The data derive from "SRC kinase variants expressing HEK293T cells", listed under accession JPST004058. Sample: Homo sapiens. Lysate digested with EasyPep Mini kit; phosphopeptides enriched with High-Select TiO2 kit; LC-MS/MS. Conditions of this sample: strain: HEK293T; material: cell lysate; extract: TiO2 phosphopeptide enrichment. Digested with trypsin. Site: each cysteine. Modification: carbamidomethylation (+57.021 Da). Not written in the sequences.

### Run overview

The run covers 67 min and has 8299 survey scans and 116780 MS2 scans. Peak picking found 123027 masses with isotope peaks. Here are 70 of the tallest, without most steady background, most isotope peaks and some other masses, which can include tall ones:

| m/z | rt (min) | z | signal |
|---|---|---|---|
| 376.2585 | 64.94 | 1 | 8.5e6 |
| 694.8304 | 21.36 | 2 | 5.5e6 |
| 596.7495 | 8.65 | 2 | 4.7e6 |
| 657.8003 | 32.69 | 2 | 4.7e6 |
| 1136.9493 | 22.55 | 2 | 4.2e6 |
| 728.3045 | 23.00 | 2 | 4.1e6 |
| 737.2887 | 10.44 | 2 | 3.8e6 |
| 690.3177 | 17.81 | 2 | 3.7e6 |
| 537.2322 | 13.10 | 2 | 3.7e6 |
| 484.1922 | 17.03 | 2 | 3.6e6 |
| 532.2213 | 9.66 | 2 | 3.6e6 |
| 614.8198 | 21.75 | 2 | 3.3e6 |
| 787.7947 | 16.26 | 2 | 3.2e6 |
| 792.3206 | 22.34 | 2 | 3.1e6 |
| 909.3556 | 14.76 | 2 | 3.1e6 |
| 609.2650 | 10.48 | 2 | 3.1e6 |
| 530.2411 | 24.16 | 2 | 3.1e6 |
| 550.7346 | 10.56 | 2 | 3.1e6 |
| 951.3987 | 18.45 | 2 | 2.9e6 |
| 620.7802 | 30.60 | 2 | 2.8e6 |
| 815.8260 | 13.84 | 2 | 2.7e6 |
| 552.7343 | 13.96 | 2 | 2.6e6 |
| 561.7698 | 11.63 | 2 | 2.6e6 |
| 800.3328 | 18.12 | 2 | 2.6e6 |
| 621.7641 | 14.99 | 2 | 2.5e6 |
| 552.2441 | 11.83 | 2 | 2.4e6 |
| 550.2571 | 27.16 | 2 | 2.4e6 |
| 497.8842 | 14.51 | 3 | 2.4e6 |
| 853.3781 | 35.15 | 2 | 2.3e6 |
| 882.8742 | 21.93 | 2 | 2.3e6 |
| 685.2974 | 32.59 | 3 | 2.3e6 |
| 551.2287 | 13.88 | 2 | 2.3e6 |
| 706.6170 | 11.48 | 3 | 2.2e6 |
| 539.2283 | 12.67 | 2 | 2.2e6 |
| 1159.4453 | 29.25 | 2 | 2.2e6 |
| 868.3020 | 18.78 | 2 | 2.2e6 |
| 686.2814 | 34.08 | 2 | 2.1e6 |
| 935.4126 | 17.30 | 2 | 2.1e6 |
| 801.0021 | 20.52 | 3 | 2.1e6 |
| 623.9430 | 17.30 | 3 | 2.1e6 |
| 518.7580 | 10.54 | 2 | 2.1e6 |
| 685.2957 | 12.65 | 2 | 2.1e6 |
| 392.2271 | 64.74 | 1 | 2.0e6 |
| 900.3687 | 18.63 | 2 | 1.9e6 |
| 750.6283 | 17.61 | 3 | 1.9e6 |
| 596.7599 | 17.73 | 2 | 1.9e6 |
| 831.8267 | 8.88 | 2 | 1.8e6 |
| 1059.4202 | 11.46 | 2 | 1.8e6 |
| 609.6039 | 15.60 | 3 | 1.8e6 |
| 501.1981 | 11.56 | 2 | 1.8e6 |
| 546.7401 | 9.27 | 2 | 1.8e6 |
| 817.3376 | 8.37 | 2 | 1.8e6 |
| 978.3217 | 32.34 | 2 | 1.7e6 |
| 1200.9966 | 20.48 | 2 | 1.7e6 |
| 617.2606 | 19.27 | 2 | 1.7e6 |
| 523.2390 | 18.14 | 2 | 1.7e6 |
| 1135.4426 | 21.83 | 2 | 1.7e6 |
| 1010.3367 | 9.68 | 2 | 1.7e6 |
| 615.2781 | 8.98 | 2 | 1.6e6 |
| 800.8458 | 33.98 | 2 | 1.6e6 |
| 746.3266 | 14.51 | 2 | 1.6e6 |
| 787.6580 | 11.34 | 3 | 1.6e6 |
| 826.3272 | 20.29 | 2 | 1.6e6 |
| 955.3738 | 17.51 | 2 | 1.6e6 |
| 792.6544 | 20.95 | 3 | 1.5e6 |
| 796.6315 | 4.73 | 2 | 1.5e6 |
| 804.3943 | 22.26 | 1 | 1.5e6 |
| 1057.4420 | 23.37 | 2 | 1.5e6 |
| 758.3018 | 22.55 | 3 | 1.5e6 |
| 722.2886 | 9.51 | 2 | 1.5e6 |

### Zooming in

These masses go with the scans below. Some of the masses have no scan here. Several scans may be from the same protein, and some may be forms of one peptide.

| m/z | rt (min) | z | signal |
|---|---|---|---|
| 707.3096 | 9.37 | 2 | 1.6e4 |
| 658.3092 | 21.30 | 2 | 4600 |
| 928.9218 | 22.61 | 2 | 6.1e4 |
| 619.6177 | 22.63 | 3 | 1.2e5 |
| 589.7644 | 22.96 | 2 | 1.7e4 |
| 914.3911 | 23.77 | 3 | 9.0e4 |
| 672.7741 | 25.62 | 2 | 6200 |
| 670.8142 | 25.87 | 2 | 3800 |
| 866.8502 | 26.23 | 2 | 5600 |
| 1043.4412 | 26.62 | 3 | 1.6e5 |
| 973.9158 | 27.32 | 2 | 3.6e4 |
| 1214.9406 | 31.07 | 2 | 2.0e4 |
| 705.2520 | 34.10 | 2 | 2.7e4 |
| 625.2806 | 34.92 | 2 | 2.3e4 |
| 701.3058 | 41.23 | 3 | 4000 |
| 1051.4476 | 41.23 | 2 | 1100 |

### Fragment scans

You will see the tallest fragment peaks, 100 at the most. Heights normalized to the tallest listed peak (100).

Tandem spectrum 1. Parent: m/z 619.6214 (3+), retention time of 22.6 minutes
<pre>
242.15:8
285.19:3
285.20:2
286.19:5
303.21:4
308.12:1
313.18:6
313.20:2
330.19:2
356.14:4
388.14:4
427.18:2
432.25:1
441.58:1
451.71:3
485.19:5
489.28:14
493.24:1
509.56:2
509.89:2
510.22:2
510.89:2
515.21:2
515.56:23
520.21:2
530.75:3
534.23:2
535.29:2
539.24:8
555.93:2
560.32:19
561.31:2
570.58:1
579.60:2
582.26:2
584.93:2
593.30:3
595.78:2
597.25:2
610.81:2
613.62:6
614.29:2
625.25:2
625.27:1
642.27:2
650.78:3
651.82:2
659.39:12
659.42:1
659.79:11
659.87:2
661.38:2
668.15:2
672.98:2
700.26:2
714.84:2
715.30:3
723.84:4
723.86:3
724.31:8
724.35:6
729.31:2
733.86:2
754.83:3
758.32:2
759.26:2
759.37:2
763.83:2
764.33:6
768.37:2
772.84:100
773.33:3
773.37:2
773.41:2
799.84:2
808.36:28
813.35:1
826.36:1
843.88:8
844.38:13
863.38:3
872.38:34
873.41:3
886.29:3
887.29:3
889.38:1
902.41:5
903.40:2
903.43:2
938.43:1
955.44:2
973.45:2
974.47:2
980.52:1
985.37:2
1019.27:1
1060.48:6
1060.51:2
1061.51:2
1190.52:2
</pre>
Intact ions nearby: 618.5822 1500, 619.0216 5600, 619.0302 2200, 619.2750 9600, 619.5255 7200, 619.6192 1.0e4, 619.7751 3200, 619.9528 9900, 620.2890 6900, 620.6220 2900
Interpreted peaks: {"b3": 242.15, "a4": 285.19, "y2": 303.21, "b4": 313.18, "y6++": 330.19, "int. PEE": 356.14, "int. EEE": 388.14, "int. APEE": 427.18, "y3": 432.25, "y7++": 451.71, "int. PEEE": 485.19, "y4": 489.28, "y9++": 530.75, "y14+++": 539.24, "y5": 560.32, "prec-H2O+++": 613.62, "y11-H2O++": 650.78, "y6": 659.39, "y11++": 659.79, "y12-H2O++": 715.30, "y12++": 724.31, "y13-H2O++": 763.83, "y13-NH3++": 764.33, "y13++": 772.84, "y14-NH3++": 799.84, "y14++": 808.36, "y15++": 843.88, "y15++ isotope": 844.38, "y16-H2O++": 863.38, "y16++": 872.38, "y7": 902.41, "b10": 955.44, "y8": 973.45, "y9": 1060.48}
Peptide call: LGAAPEEESAY[+79.9663]VAGEKR
Assignment confidence: very high
From: NSFL1 cofactor p47 (NSFL1C, Q9UNZ2)

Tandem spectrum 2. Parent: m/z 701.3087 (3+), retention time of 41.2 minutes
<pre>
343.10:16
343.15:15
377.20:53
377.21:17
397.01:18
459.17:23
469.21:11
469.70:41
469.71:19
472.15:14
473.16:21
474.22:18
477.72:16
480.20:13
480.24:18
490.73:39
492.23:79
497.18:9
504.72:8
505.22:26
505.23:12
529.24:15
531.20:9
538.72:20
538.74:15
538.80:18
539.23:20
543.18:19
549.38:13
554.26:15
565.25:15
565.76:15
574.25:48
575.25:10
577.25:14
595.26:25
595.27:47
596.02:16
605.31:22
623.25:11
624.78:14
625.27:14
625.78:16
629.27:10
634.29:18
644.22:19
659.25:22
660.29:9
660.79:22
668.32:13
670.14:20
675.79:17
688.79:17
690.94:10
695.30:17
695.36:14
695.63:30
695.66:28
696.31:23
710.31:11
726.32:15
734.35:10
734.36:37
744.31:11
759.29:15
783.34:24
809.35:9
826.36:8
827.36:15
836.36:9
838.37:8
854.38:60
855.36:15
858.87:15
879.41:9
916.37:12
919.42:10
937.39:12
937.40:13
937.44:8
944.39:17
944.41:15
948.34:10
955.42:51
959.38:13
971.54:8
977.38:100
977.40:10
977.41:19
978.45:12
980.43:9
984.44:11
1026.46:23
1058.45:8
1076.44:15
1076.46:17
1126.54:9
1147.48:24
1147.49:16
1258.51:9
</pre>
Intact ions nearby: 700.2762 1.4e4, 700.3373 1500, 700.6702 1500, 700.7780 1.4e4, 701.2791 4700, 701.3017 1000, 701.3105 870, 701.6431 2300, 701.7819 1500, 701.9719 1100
Interpreted peaks: {"y3": 377.20, "int. VY[+79.9663]E": 472.15, "y4-H2O": 474.22, "b5": 480.24, "y4": 492.23, "y8++": 538.74, "y9-H2O++": 565.25, "y9++": 574.25, "b6-H2O": 577.25, "b6": 595.27, "y5": 605.31, "y10++": 624.78, "y11++": 660.29, "y12++": 688.79, "prec-H2O+++": 695.30, "prec-NH3+++": 695.63, "b7": 726.32, "y6": 734.36, "b8": 783.34, "b9-H2O": 836.36, "b9": 854.38, "y16-NH3++": 916.37, "b10-H2O": 937.40, "y17-H2O++": 944.39, "b10": 955.42, "y7-H2O": 959.38, "y7": 977.38, "b11": 1026.46, "y8-H2O": 1058.45, "y8": 1076.46, "y9": 1147.49}
Peptide call: PVGPEDMGATAVY[+79.9663]ELDTEK
Assignment confidence: very high
From: E3 ubiquitin-protein ligase RNF113A (RNF113A, O15541)

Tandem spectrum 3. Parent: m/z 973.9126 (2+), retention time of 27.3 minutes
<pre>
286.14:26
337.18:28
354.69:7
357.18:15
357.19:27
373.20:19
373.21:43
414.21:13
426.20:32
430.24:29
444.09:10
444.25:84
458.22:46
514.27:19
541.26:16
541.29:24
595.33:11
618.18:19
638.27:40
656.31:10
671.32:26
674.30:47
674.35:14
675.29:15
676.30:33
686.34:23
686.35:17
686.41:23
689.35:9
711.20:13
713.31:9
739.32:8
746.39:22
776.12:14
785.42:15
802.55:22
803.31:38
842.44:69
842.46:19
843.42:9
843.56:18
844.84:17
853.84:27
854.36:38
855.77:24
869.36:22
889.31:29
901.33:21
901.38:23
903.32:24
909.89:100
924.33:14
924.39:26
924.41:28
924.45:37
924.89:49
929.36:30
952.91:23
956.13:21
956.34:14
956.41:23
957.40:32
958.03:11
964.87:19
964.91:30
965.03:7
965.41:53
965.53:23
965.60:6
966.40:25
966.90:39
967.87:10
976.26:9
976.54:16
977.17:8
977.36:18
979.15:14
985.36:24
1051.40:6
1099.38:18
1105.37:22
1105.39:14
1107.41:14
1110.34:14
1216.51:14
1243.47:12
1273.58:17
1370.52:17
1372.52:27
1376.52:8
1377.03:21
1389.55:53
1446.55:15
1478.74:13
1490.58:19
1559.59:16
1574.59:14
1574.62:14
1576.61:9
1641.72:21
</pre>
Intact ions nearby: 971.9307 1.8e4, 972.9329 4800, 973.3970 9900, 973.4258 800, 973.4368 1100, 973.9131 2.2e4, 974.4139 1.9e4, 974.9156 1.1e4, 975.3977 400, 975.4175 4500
Interpreted peaks: {"b4": 357.18, "y3": 373.21, "int. QAPE": 426.20, "y4": 444.25, "b5": 458.22, "b6-H2O": 541.26, "b7": 674.30, "y6": 686.34, "b8-H2O": 713.31, "y7": 785.42, "y8": 842.44, "y15-NH3++": 844.84, "y16-NH3++": 901.38, "y16++": 909.89, "b9-H2O": 956.34, "prec-H2O++": 964.91, "prec-NH3++": 965.41, "b10": 1105.39, "y10": 1216.51, "b12-H2O": 1243.47, "y12-H2O": 1370.52, "b15": 1574.62}
Peptide call: GALDTTDGY[+79.9663]MGVNQAPEK
Assignment confidence: very high
From: Microtubule-actin cross-linking factor 1, isoforms 1/2/3/4/5 (MACF1, Q9UPN3)

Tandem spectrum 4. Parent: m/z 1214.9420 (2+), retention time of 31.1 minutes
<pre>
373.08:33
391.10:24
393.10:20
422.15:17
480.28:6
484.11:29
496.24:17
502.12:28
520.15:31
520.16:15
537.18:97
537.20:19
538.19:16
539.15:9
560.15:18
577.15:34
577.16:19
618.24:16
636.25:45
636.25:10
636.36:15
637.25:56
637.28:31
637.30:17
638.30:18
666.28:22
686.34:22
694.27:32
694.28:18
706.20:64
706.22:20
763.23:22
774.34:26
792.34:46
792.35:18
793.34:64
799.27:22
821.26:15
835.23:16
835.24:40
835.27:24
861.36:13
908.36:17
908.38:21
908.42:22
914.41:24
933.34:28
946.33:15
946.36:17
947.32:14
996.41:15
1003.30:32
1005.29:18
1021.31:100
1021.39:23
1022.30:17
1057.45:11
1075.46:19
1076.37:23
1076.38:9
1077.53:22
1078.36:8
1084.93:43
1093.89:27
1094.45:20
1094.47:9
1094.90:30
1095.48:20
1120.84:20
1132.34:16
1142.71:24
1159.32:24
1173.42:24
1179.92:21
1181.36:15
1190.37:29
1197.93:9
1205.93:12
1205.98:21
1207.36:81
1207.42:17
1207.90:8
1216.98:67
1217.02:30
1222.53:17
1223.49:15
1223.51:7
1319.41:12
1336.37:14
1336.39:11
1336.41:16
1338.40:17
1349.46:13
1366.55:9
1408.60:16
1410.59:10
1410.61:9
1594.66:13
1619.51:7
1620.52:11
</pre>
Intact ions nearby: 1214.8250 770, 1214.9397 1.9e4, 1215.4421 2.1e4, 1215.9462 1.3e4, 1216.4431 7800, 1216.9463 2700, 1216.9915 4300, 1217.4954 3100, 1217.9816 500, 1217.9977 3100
Interpreted peaks: {"y2-H2O": 373.08, "y3-H2O": 502.12, "b4": 537.18, "y4": 577.15, "b5-H2O": 618.24, "b5": 636.25, "y5": 706.20, "b7-H2O": 774.34, "b7": 792.34, "y6": 835.24, "y8-H2O": 1003.30, "y8": 1021.31, "b10-H2O": 1075.46, "y9-H2O": 1132.34, "prec-H2O++": 1205.93, "y10": 1207.36, "b11": 1222.53, "y11": 1336.41, "b15": 1594.66, "y14-H2O": 1619.51, "y14-H2O isotope": 1620.52}
Peptide call: DYEEVGVDSVEGEGEEEGEEY[+79.9663]
Assignment confidence: high
From: Tubulin alpha-1A chain (TUBA1A, Q71U36) (or a close relative)

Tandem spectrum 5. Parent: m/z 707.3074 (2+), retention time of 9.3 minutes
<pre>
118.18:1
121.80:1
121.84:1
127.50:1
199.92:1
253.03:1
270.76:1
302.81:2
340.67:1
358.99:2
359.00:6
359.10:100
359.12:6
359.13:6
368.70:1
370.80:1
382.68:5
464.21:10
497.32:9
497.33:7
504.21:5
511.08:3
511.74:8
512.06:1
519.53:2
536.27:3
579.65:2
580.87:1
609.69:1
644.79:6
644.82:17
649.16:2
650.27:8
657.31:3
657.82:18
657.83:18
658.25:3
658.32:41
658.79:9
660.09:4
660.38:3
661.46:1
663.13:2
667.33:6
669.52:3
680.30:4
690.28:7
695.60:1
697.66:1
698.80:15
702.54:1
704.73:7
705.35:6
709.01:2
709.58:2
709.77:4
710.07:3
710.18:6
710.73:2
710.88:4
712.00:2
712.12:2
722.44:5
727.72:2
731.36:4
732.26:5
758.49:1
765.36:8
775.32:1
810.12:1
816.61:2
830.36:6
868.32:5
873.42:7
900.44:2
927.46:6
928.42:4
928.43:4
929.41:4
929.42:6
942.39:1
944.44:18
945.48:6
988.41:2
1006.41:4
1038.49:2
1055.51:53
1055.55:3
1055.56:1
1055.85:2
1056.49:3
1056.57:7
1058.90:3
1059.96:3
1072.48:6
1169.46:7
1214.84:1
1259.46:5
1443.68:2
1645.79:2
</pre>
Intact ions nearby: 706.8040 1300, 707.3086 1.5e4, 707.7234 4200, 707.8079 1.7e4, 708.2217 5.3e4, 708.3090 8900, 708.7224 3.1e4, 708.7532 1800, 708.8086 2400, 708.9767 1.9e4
Interpreted peaks: {"y2": 359.10, "b7++": 382.68, "b8++": 464.21, "b5": 536.27, "y4": 650.27, "prec-H3PO4++": 658.32, "prec-NH3++": 698.80, "y7": 1006.41, "b9-NH3": 1038.49, "b9": 1055.51}
Peptide call: RGGHQNNYKPY[+79.9663]
Assignment confidence: very high
From: Isoform 3 of Heterogeneous nuclear ribonucleoprotein A/B (HNRNPAB, Q99729-3) (or a close relative)

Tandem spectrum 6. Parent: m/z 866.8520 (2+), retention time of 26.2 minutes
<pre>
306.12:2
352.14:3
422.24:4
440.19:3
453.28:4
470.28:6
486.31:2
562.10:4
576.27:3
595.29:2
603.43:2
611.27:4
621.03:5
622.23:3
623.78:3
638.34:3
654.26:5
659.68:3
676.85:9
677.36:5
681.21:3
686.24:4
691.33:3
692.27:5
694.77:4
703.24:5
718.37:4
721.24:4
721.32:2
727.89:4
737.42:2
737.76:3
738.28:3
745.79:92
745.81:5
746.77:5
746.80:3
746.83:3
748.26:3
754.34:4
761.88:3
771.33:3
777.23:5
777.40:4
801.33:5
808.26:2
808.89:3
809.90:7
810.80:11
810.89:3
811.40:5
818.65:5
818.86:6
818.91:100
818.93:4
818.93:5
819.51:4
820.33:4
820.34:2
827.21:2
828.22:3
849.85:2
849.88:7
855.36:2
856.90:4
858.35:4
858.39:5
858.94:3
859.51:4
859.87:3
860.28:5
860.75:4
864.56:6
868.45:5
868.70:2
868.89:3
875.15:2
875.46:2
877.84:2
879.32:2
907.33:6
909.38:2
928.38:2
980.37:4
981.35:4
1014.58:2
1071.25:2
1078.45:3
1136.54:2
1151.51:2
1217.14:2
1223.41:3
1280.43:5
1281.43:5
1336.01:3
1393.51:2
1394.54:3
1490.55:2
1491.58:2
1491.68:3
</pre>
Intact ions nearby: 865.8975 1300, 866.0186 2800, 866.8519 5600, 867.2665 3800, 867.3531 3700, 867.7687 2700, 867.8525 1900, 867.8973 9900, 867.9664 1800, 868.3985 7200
Interpreted peaks: {"b4": 453.28, "y5": 576.27, "y12++": 745.79, "y7": 820.34, "prec-NH3++": 858.35, "y8": 980.37, "y9": 1223.41, "y10": 1280.43, "y10 isotope": 1281.43, "y11": 1393.51, "y12": 1490.55}
Peptide call: IEPLGY[+79.9663]CEDAESNR
Assignment confidence: very high
From: PHD finger protein 3 (PHF3, Q92576)

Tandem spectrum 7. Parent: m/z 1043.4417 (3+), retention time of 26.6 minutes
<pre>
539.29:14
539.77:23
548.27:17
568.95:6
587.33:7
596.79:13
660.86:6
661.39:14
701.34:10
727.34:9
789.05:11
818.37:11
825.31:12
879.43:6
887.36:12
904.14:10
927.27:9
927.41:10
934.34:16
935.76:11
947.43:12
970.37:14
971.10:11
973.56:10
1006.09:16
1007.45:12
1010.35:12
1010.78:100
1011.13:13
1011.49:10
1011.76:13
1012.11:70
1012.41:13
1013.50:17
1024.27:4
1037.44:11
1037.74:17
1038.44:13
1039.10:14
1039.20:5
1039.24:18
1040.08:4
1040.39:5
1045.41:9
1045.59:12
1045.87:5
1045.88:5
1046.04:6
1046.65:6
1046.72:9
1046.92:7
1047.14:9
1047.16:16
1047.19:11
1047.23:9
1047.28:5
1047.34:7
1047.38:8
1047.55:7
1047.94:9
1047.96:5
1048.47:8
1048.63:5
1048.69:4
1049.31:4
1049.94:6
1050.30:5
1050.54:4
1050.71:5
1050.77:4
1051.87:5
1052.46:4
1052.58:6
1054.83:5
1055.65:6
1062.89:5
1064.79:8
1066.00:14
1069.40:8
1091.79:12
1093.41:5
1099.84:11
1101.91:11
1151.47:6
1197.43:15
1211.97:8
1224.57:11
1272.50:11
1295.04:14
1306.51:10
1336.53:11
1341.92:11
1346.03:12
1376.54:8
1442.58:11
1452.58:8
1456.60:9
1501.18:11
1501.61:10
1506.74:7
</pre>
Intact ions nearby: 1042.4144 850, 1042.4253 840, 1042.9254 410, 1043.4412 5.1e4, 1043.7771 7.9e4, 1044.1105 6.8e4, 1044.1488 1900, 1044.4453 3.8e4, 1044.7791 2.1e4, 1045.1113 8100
Interpreted peaks: none
Peptide call: none found

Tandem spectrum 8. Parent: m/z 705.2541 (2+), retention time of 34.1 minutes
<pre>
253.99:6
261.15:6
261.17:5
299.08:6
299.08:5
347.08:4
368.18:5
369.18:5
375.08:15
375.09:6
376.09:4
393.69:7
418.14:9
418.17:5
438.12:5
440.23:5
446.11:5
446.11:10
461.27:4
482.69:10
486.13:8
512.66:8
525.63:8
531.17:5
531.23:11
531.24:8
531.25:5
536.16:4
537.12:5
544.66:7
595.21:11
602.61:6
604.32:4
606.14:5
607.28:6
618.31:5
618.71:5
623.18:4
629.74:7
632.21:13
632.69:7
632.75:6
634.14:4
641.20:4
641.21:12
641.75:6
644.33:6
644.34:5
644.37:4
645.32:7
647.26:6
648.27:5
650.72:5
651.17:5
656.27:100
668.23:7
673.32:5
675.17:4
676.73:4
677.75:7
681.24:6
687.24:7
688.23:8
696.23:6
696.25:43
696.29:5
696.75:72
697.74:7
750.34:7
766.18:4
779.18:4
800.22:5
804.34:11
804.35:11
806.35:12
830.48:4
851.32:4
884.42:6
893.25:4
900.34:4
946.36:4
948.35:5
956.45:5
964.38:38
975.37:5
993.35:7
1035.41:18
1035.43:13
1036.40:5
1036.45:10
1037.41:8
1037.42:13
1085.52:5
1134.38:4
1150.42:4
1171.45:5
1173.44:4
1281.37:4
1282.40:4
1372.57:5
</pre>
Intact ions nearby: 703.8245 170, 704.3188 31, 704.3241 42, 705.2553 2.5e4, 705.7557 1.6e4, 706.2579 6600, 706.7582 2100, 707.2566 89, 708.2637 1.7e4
Interpreted peaks: {"a2": 347.08, "b2": 375.08, "y2": 418.14, "b3": 446.11, "y6++": 482.69, "y3": 531.23, "b4": 606.14, "y4": 644.33, "prec-H3PO4++": 656.27, "prec-H2O++": 696.25, "prec-H2O++ isotope": 696.75, "b5": 766.18, "y5": 804.35, "y6": 964.38, "y7": 1035.41}
Peptide call: Y[+79.9663]MACCLLY[+79.9663]R
Assignment confidence: high
From: Tubulin alpha-1A chain (TUBA1A, Q71U36) (or a close relative)

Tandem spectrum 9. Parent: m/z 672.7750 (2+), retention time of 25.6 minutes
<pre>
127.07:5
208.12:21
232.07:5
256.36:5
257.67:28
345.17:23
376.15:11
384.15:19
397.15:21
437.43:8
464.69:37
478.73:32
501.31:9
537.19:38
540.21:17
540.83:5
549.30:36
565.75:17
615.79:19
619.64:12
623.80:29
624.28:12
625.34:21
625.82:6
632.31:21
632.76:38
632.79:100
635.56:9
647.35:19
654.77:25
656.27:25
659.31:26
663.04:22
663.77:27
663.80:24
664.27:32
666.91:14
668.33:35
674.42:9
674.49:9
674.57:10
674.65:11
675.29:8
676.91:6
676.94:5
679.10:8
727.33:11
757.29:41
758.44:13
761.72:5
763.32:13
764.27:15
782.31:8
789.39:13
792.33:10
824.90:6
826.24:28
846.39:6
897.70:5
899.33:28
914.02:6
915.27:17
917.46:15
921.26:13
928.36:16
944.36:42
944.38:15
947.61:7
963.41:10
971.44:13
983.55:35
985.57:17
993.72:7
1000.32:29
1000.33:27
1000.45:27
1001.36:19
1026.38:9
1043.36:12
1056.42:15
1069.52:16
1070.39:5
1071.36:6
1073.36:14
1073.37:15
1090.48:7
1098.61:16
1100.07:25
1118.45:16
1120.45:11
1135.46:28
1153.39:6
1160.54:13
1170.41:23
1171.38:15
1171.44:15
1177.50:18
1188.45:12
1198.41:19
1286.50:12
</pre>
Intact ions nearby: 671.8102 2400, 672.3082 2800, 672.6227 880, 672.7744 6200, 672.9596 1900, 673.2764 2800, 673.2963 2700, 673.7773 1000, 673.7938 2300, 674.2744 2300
Interpreted peaks: {"b3-NH3": 384.15, "prec-H2O++": 663.77, "prec-NH3++": 664.27, "b5": 757.29, "y6": 944.36, "b6": 1000.33, "a7": 1043.36, "b7": 1071.36, "b8-NH3": 1153.39, "b8": 1170.41, "y8": 1188.45}
Peptide call: REDY[+79.9663]LY[+79.9663]AVR
Assignment confidence: high
From: NADH dehydrogenase [ubiquinone] 1 subunit C2 (NDUFC2, O95298) (or a close relative)

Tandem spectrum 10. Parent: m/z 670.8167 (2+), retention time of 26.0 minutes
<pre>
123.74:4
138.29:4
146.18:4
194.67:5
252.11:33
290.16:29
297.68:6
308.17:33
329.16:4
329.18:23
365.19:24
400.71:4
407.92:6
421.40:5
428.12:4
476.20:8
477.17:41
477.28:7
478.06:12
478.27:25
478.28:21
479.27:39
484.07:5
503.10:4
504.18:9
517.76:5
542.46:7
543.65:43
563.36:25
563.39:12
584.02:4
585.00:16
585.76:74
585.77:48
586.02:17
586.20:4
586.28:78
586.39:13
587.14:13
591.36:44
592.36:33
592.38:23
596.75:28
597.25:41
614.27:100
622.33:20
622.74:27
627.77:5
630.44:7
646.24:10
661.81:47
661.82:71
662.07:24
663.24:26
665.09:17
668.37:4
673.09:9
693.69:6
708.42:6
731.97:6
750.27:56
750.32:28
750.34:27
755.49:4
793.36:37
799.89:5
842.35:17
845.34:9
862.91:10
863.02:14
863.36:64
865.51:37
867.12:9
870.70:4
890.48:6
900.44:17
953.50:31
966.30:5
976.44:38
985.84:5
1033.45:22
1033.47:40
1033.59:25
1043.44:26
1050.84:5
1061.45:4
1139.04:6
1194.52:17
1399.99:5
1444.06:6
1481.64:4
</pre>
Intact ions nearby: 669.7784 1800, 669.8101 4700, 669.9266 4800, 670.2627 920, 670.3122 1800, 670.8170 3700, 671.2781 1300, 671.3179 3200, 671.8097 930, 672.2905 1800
Interpreted peaks: {"b3-H2O": 290.16, "b3": 308.17, "b4": 365.19, "y3": 477.17, "b5": 478.27, "y10++": 585.76, "b6": 591.36, "y11++": 614.27, "prec-H2O++": 661.81, "y5": 663.24, "y6": 750.27, "y7-H2O": 845.34, "y7": 863.36, "y8": 976.44, "y9": 1033.47, "b11": 1194.52}
Peptide call: LGHGLLSGEY[+79.9663]SK
Assignment confidence: very high
From: Ubiquitin carboxyl-terminal hydrolase 5 (USP5, P45974)

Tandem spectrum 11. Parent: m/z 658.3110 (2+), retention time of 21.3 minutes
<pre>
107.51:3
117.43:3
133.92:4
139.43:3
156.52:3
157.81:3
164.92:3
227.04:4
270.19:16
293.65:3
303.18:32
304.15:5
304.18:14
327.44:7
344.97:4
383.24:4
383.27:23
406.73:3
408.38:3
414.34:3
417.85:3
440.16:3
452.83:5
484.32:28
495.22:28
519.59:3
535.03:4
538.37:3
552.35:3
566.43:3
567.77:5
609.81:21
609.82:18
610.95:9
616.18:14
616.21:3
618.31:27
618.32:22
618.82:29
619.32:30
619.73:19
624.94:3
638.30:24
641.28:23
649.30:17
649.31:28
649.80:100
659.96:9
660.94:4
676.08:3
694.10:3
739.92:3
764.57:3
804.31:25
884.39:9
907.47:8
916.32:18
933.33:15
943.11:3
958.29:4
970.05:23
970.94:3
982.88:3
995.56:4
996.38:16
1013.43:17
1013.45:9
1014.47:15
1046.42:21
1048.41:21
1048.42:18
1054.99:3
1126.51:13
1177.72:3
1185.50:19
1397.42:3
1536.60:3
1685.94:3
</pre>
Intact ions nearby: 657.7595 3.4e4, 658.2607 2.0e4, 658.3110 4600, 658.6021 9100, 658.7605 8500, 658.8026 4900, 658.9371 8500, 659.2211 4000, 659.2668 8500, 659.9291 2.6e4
Interpreted peaks: {"b2": 270.19, "y2": 303.18, "b3": 383.27, "prec-H2O++": 649.30, "prec-NH3++": 649.80, "y5": 804.31, "b6": 884.39, "y6-NH3": 916.32, "y6": 933.33, "b7": 1013.43, "y7": 1046.42, "y8-NH3": 1185.50}
Peptide call: LRLEEY[+79.9663]EQR
Assignment confidence: very high
From: Microtubule-actin cross-linking factor 1, isoforms 1/2/3/4/5 (MACF1, Q9UPN3)

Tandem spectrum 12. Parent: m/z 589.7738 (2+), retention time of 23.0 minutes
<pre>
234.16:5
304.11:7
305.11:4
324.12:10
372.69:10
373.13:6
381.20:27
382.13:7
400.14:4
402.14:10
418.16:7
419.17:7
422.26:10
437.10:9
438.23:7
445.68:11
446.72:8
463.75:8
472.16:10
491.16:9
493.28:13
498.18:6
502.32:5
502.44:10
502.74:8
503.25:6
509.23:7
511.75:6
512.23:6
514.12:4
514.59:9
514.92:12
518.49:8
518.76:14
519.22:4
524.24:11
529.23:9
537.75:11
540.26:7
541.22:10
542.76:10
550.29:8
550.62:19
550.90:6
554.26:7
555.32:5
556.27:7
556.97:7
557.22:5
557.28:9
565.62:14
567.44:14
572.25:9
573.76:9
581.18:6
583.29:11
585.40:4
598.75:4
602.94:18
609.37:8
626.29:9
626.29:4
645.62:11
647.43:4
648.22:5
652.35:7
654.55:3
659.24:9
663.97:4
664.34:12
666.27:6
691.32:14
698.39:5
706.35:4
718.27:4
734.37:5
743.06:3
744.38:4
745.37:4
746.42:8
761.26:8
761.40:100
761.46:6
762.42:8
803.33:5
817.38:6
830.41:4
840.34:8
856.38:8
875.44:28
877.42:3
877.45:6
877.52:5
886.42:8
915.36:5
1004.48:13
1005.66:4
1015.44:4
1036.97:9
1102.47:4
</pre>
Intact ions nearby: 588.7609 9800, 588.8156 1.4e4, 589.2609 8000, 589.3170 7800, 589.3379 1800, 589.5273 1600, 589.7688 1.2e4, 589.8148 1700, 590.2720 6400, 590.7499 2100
Interpreted peaks: {"b3": 304.11, "y6-NH3++": 372.69, "y6++": 381.20, "b4-H2O": 400.14, "b4": 418.16, "y7++": 438.23, "b5-NH3": 498.18, "y8++": 502.74, "y9-NH3++": 537.75, "y4": 550.29, "y5": 664.34, "y6": 761.40, "b8-NH3": 840.34, "y7": 875.44, "y8": 1004.48}
Peptide call: SSENPNEVFR
Assignment confidence: very high
From: Ubiquitin carboxyl-terminal hydrolase 5 (USP5, P45974)

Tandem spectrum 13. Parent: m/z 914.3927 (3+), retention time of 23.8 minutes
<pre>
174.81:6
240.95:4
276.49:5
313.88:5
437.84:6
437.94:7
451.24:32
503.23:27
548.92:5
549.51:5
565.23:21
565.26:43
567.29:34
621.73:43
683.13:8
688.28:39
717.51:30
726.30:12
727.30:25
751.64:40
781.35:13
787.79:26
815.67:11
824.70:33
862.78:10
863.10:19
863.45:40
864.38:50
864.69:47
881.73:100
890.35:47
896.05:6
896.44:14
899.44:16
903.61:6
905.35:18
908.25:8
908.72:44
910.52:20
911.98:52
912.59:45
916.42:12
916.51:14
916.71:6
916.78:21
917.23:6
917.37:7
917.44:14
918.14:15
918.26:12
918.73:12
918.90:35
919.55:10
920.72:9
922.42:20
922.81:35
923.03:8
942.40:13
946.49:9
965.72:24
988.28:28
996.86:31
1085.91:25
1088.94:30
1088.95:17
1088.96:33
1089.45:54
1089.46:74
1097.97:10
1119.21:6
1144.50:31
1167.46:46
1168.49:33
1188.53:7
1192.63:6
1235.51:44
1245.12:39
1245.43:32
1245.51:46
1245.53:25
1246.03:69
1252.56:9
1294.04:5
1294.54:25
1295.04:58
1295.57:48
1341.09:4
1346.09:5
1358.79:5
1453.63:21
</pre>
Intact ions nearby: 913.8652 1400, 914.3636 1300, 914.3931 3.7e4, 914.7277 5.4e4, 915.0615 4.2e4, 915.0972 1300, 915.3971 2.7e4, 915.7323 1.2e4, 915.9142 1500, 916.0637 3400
Interpreted peaks: {"b6": 565.26, "y6": 726.30, "prec-H3PO4+++": 881.73, "b8": 905.35, "prec-NH3+++": 908.72, "y16++": 918.90, "b16++": 922.42, "b17-NH3++": 942.40, "y18++": 1088.95, "y21++": 1245.53, "y21++ isotope": 1246.03, "y22++": 1294.04, "b12-H2O": 1294.54, "b12-NH3": 1295.57}
Peptide call: GPPPTDPY[+79.9663]GRPPPYDRGDY[+79.9663]GPPGR
Assignment confidence: moderate
Other candidates: GPPPTDPYGRPPPY[+79.9663]DRGDY[+79.9663]GPPGR (very low)
The peaks do not settle the modification site.
From: Cleavage and polyadenylation specificity factor subunit 6 (CPSF6, Q16630)

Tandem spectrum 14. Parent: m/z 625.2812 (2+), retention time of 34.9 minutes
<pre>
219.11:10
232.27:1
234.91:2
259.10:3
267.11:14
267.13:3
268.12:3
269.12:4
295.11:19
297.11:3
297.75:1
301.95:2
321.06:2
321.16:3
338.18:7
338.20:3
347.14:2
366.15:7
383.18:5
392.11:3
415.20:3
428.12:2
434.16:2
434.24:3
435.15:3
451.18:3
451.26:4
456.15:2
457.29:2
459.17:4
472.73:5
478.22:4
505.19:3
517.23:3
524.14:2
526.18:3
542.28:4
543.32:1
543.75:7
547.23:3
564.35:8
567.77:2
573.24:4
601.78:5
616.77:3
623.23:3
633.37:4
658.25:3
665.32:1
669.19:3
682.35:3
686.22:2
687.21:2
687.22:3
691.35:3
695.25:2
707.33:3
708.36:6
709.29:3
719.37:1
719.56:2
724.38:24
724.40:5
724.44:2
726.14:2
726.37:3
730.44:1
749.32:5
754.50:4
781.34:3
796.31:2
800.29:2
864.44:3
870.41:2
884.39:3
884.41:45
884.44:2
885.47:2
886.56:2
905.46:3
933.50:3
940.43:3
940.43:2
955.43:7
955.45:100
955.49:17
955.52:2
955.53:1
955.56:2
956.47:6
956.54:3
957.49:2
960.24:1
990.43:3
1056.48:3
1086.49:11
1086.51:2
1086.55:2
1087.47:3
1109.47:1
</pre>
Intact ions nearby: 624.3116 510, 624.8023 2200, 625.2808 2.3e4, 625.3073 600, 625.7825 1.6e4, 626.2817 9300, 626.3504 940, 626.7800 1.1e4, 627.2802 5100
Interpreted peaks: {"b2": 295.11, "y2-NH3": 321.16, "y2": 338.18, "b3": 366.15, "int. ACC": 392.11, "y3-NH3": 434.24, "y3": 451.26, "y7++": 478.22, "int. ACCL": 505.19, "b4": 526.18, "y8++": 543.75, "int. CCLL": 547.23, "y4": 564.35, "prec-NH3++": 616.77, "b5": 686.22, "y5": 724.38, "y6": 884.41, "y7": 955.45, "y8": 1086.49}
Peptide call: YMACCLLYR
Assignment confidence: very high
From: Tubulin alpha-1A chain (TUBA1A, Q71U36) (or a close relative)

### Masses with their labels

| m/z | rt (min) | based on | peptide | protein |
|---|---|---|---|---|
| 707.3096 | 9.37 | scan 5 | RGGHQNNYKPY[+79.9663] | HNRNPAB (or a close relative) |
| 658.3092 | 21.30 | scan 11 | LRLEEY[+79.9663]EQR | MACF1 |
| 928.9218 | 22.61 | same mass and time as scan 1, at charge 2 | LGAAPEEESAY[+79.9663]VAGEKR | NSFL1C |
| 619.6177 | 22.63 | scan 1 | LGAAPEEESAY[+79.9663]VAGEKR | NSFL1C |
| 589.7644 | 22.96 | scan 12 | SSENPNEVFR | USP5 |
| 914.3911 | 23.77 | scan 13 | GPPPTDPY[+79.9663]GRPPPYDRGDY[+79.9663]GPPGR (site uncertain) | CPSF6 |
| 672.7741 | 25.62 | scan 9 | REDY[+79.9663]LY[+79.9663]AVR | NDUFC2 (or a close relative) |
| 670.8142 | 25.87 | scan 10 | LGHGLLSGEY[+79.9663]SK | USP5 |
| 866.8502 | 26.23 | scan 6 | IEPLGY[+79.9663]CEDAESNR | PHF3 |
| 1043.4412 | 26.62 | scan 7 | unknown | - |
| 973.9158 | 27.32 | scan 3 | GALDTTDGY[+79.9663]MGVNQAPEK | MACF1 |
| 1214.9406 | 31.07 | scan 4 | DYEEVGVDSVEGEGEEEGEEY[+79.9663] | TUBA1A (or a close relative) |
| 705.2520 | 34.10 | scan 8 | Y[+79.9663]MACCLLY[+79.9663]R | TUBA1A (or a close relative) |
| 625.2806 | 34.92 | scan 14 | YMACCLLYR | TUBA1A (or a close relative) |
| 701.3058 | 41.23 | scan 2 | PVGPEDMGATAVY[+79.9663]ELDTEK | RNF113A |
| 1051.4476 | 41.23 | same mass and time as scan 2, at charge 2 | PVGPEDMGATAVY[+79.9663]ELDTEK | RNF113A |

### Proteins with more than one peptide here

- Scans 3 and 11: 2 peptides of Microtubule-actin cross-linking factor 1, isoforms 1/2/3/4/5 (MACF1, Q9UPN3). These scans cover residues 1058-1066 and 3787-3804 of its 7388 residues.
- Scans 4, 8 and 14: 2 peptides of Tubulin alpha-1A chain (TUBA1A, Q71U36). These scans cover residues 312-320 and 431-451 of its 451 residues. Each could also come from a close relative.
- Scans 10 and 12: 2 peptides of Ubiquitin carboxyl-terminal hydrolase 5 (USP5, P45974). These scans cover residues 380-391 and 453-462 of its 858 residues.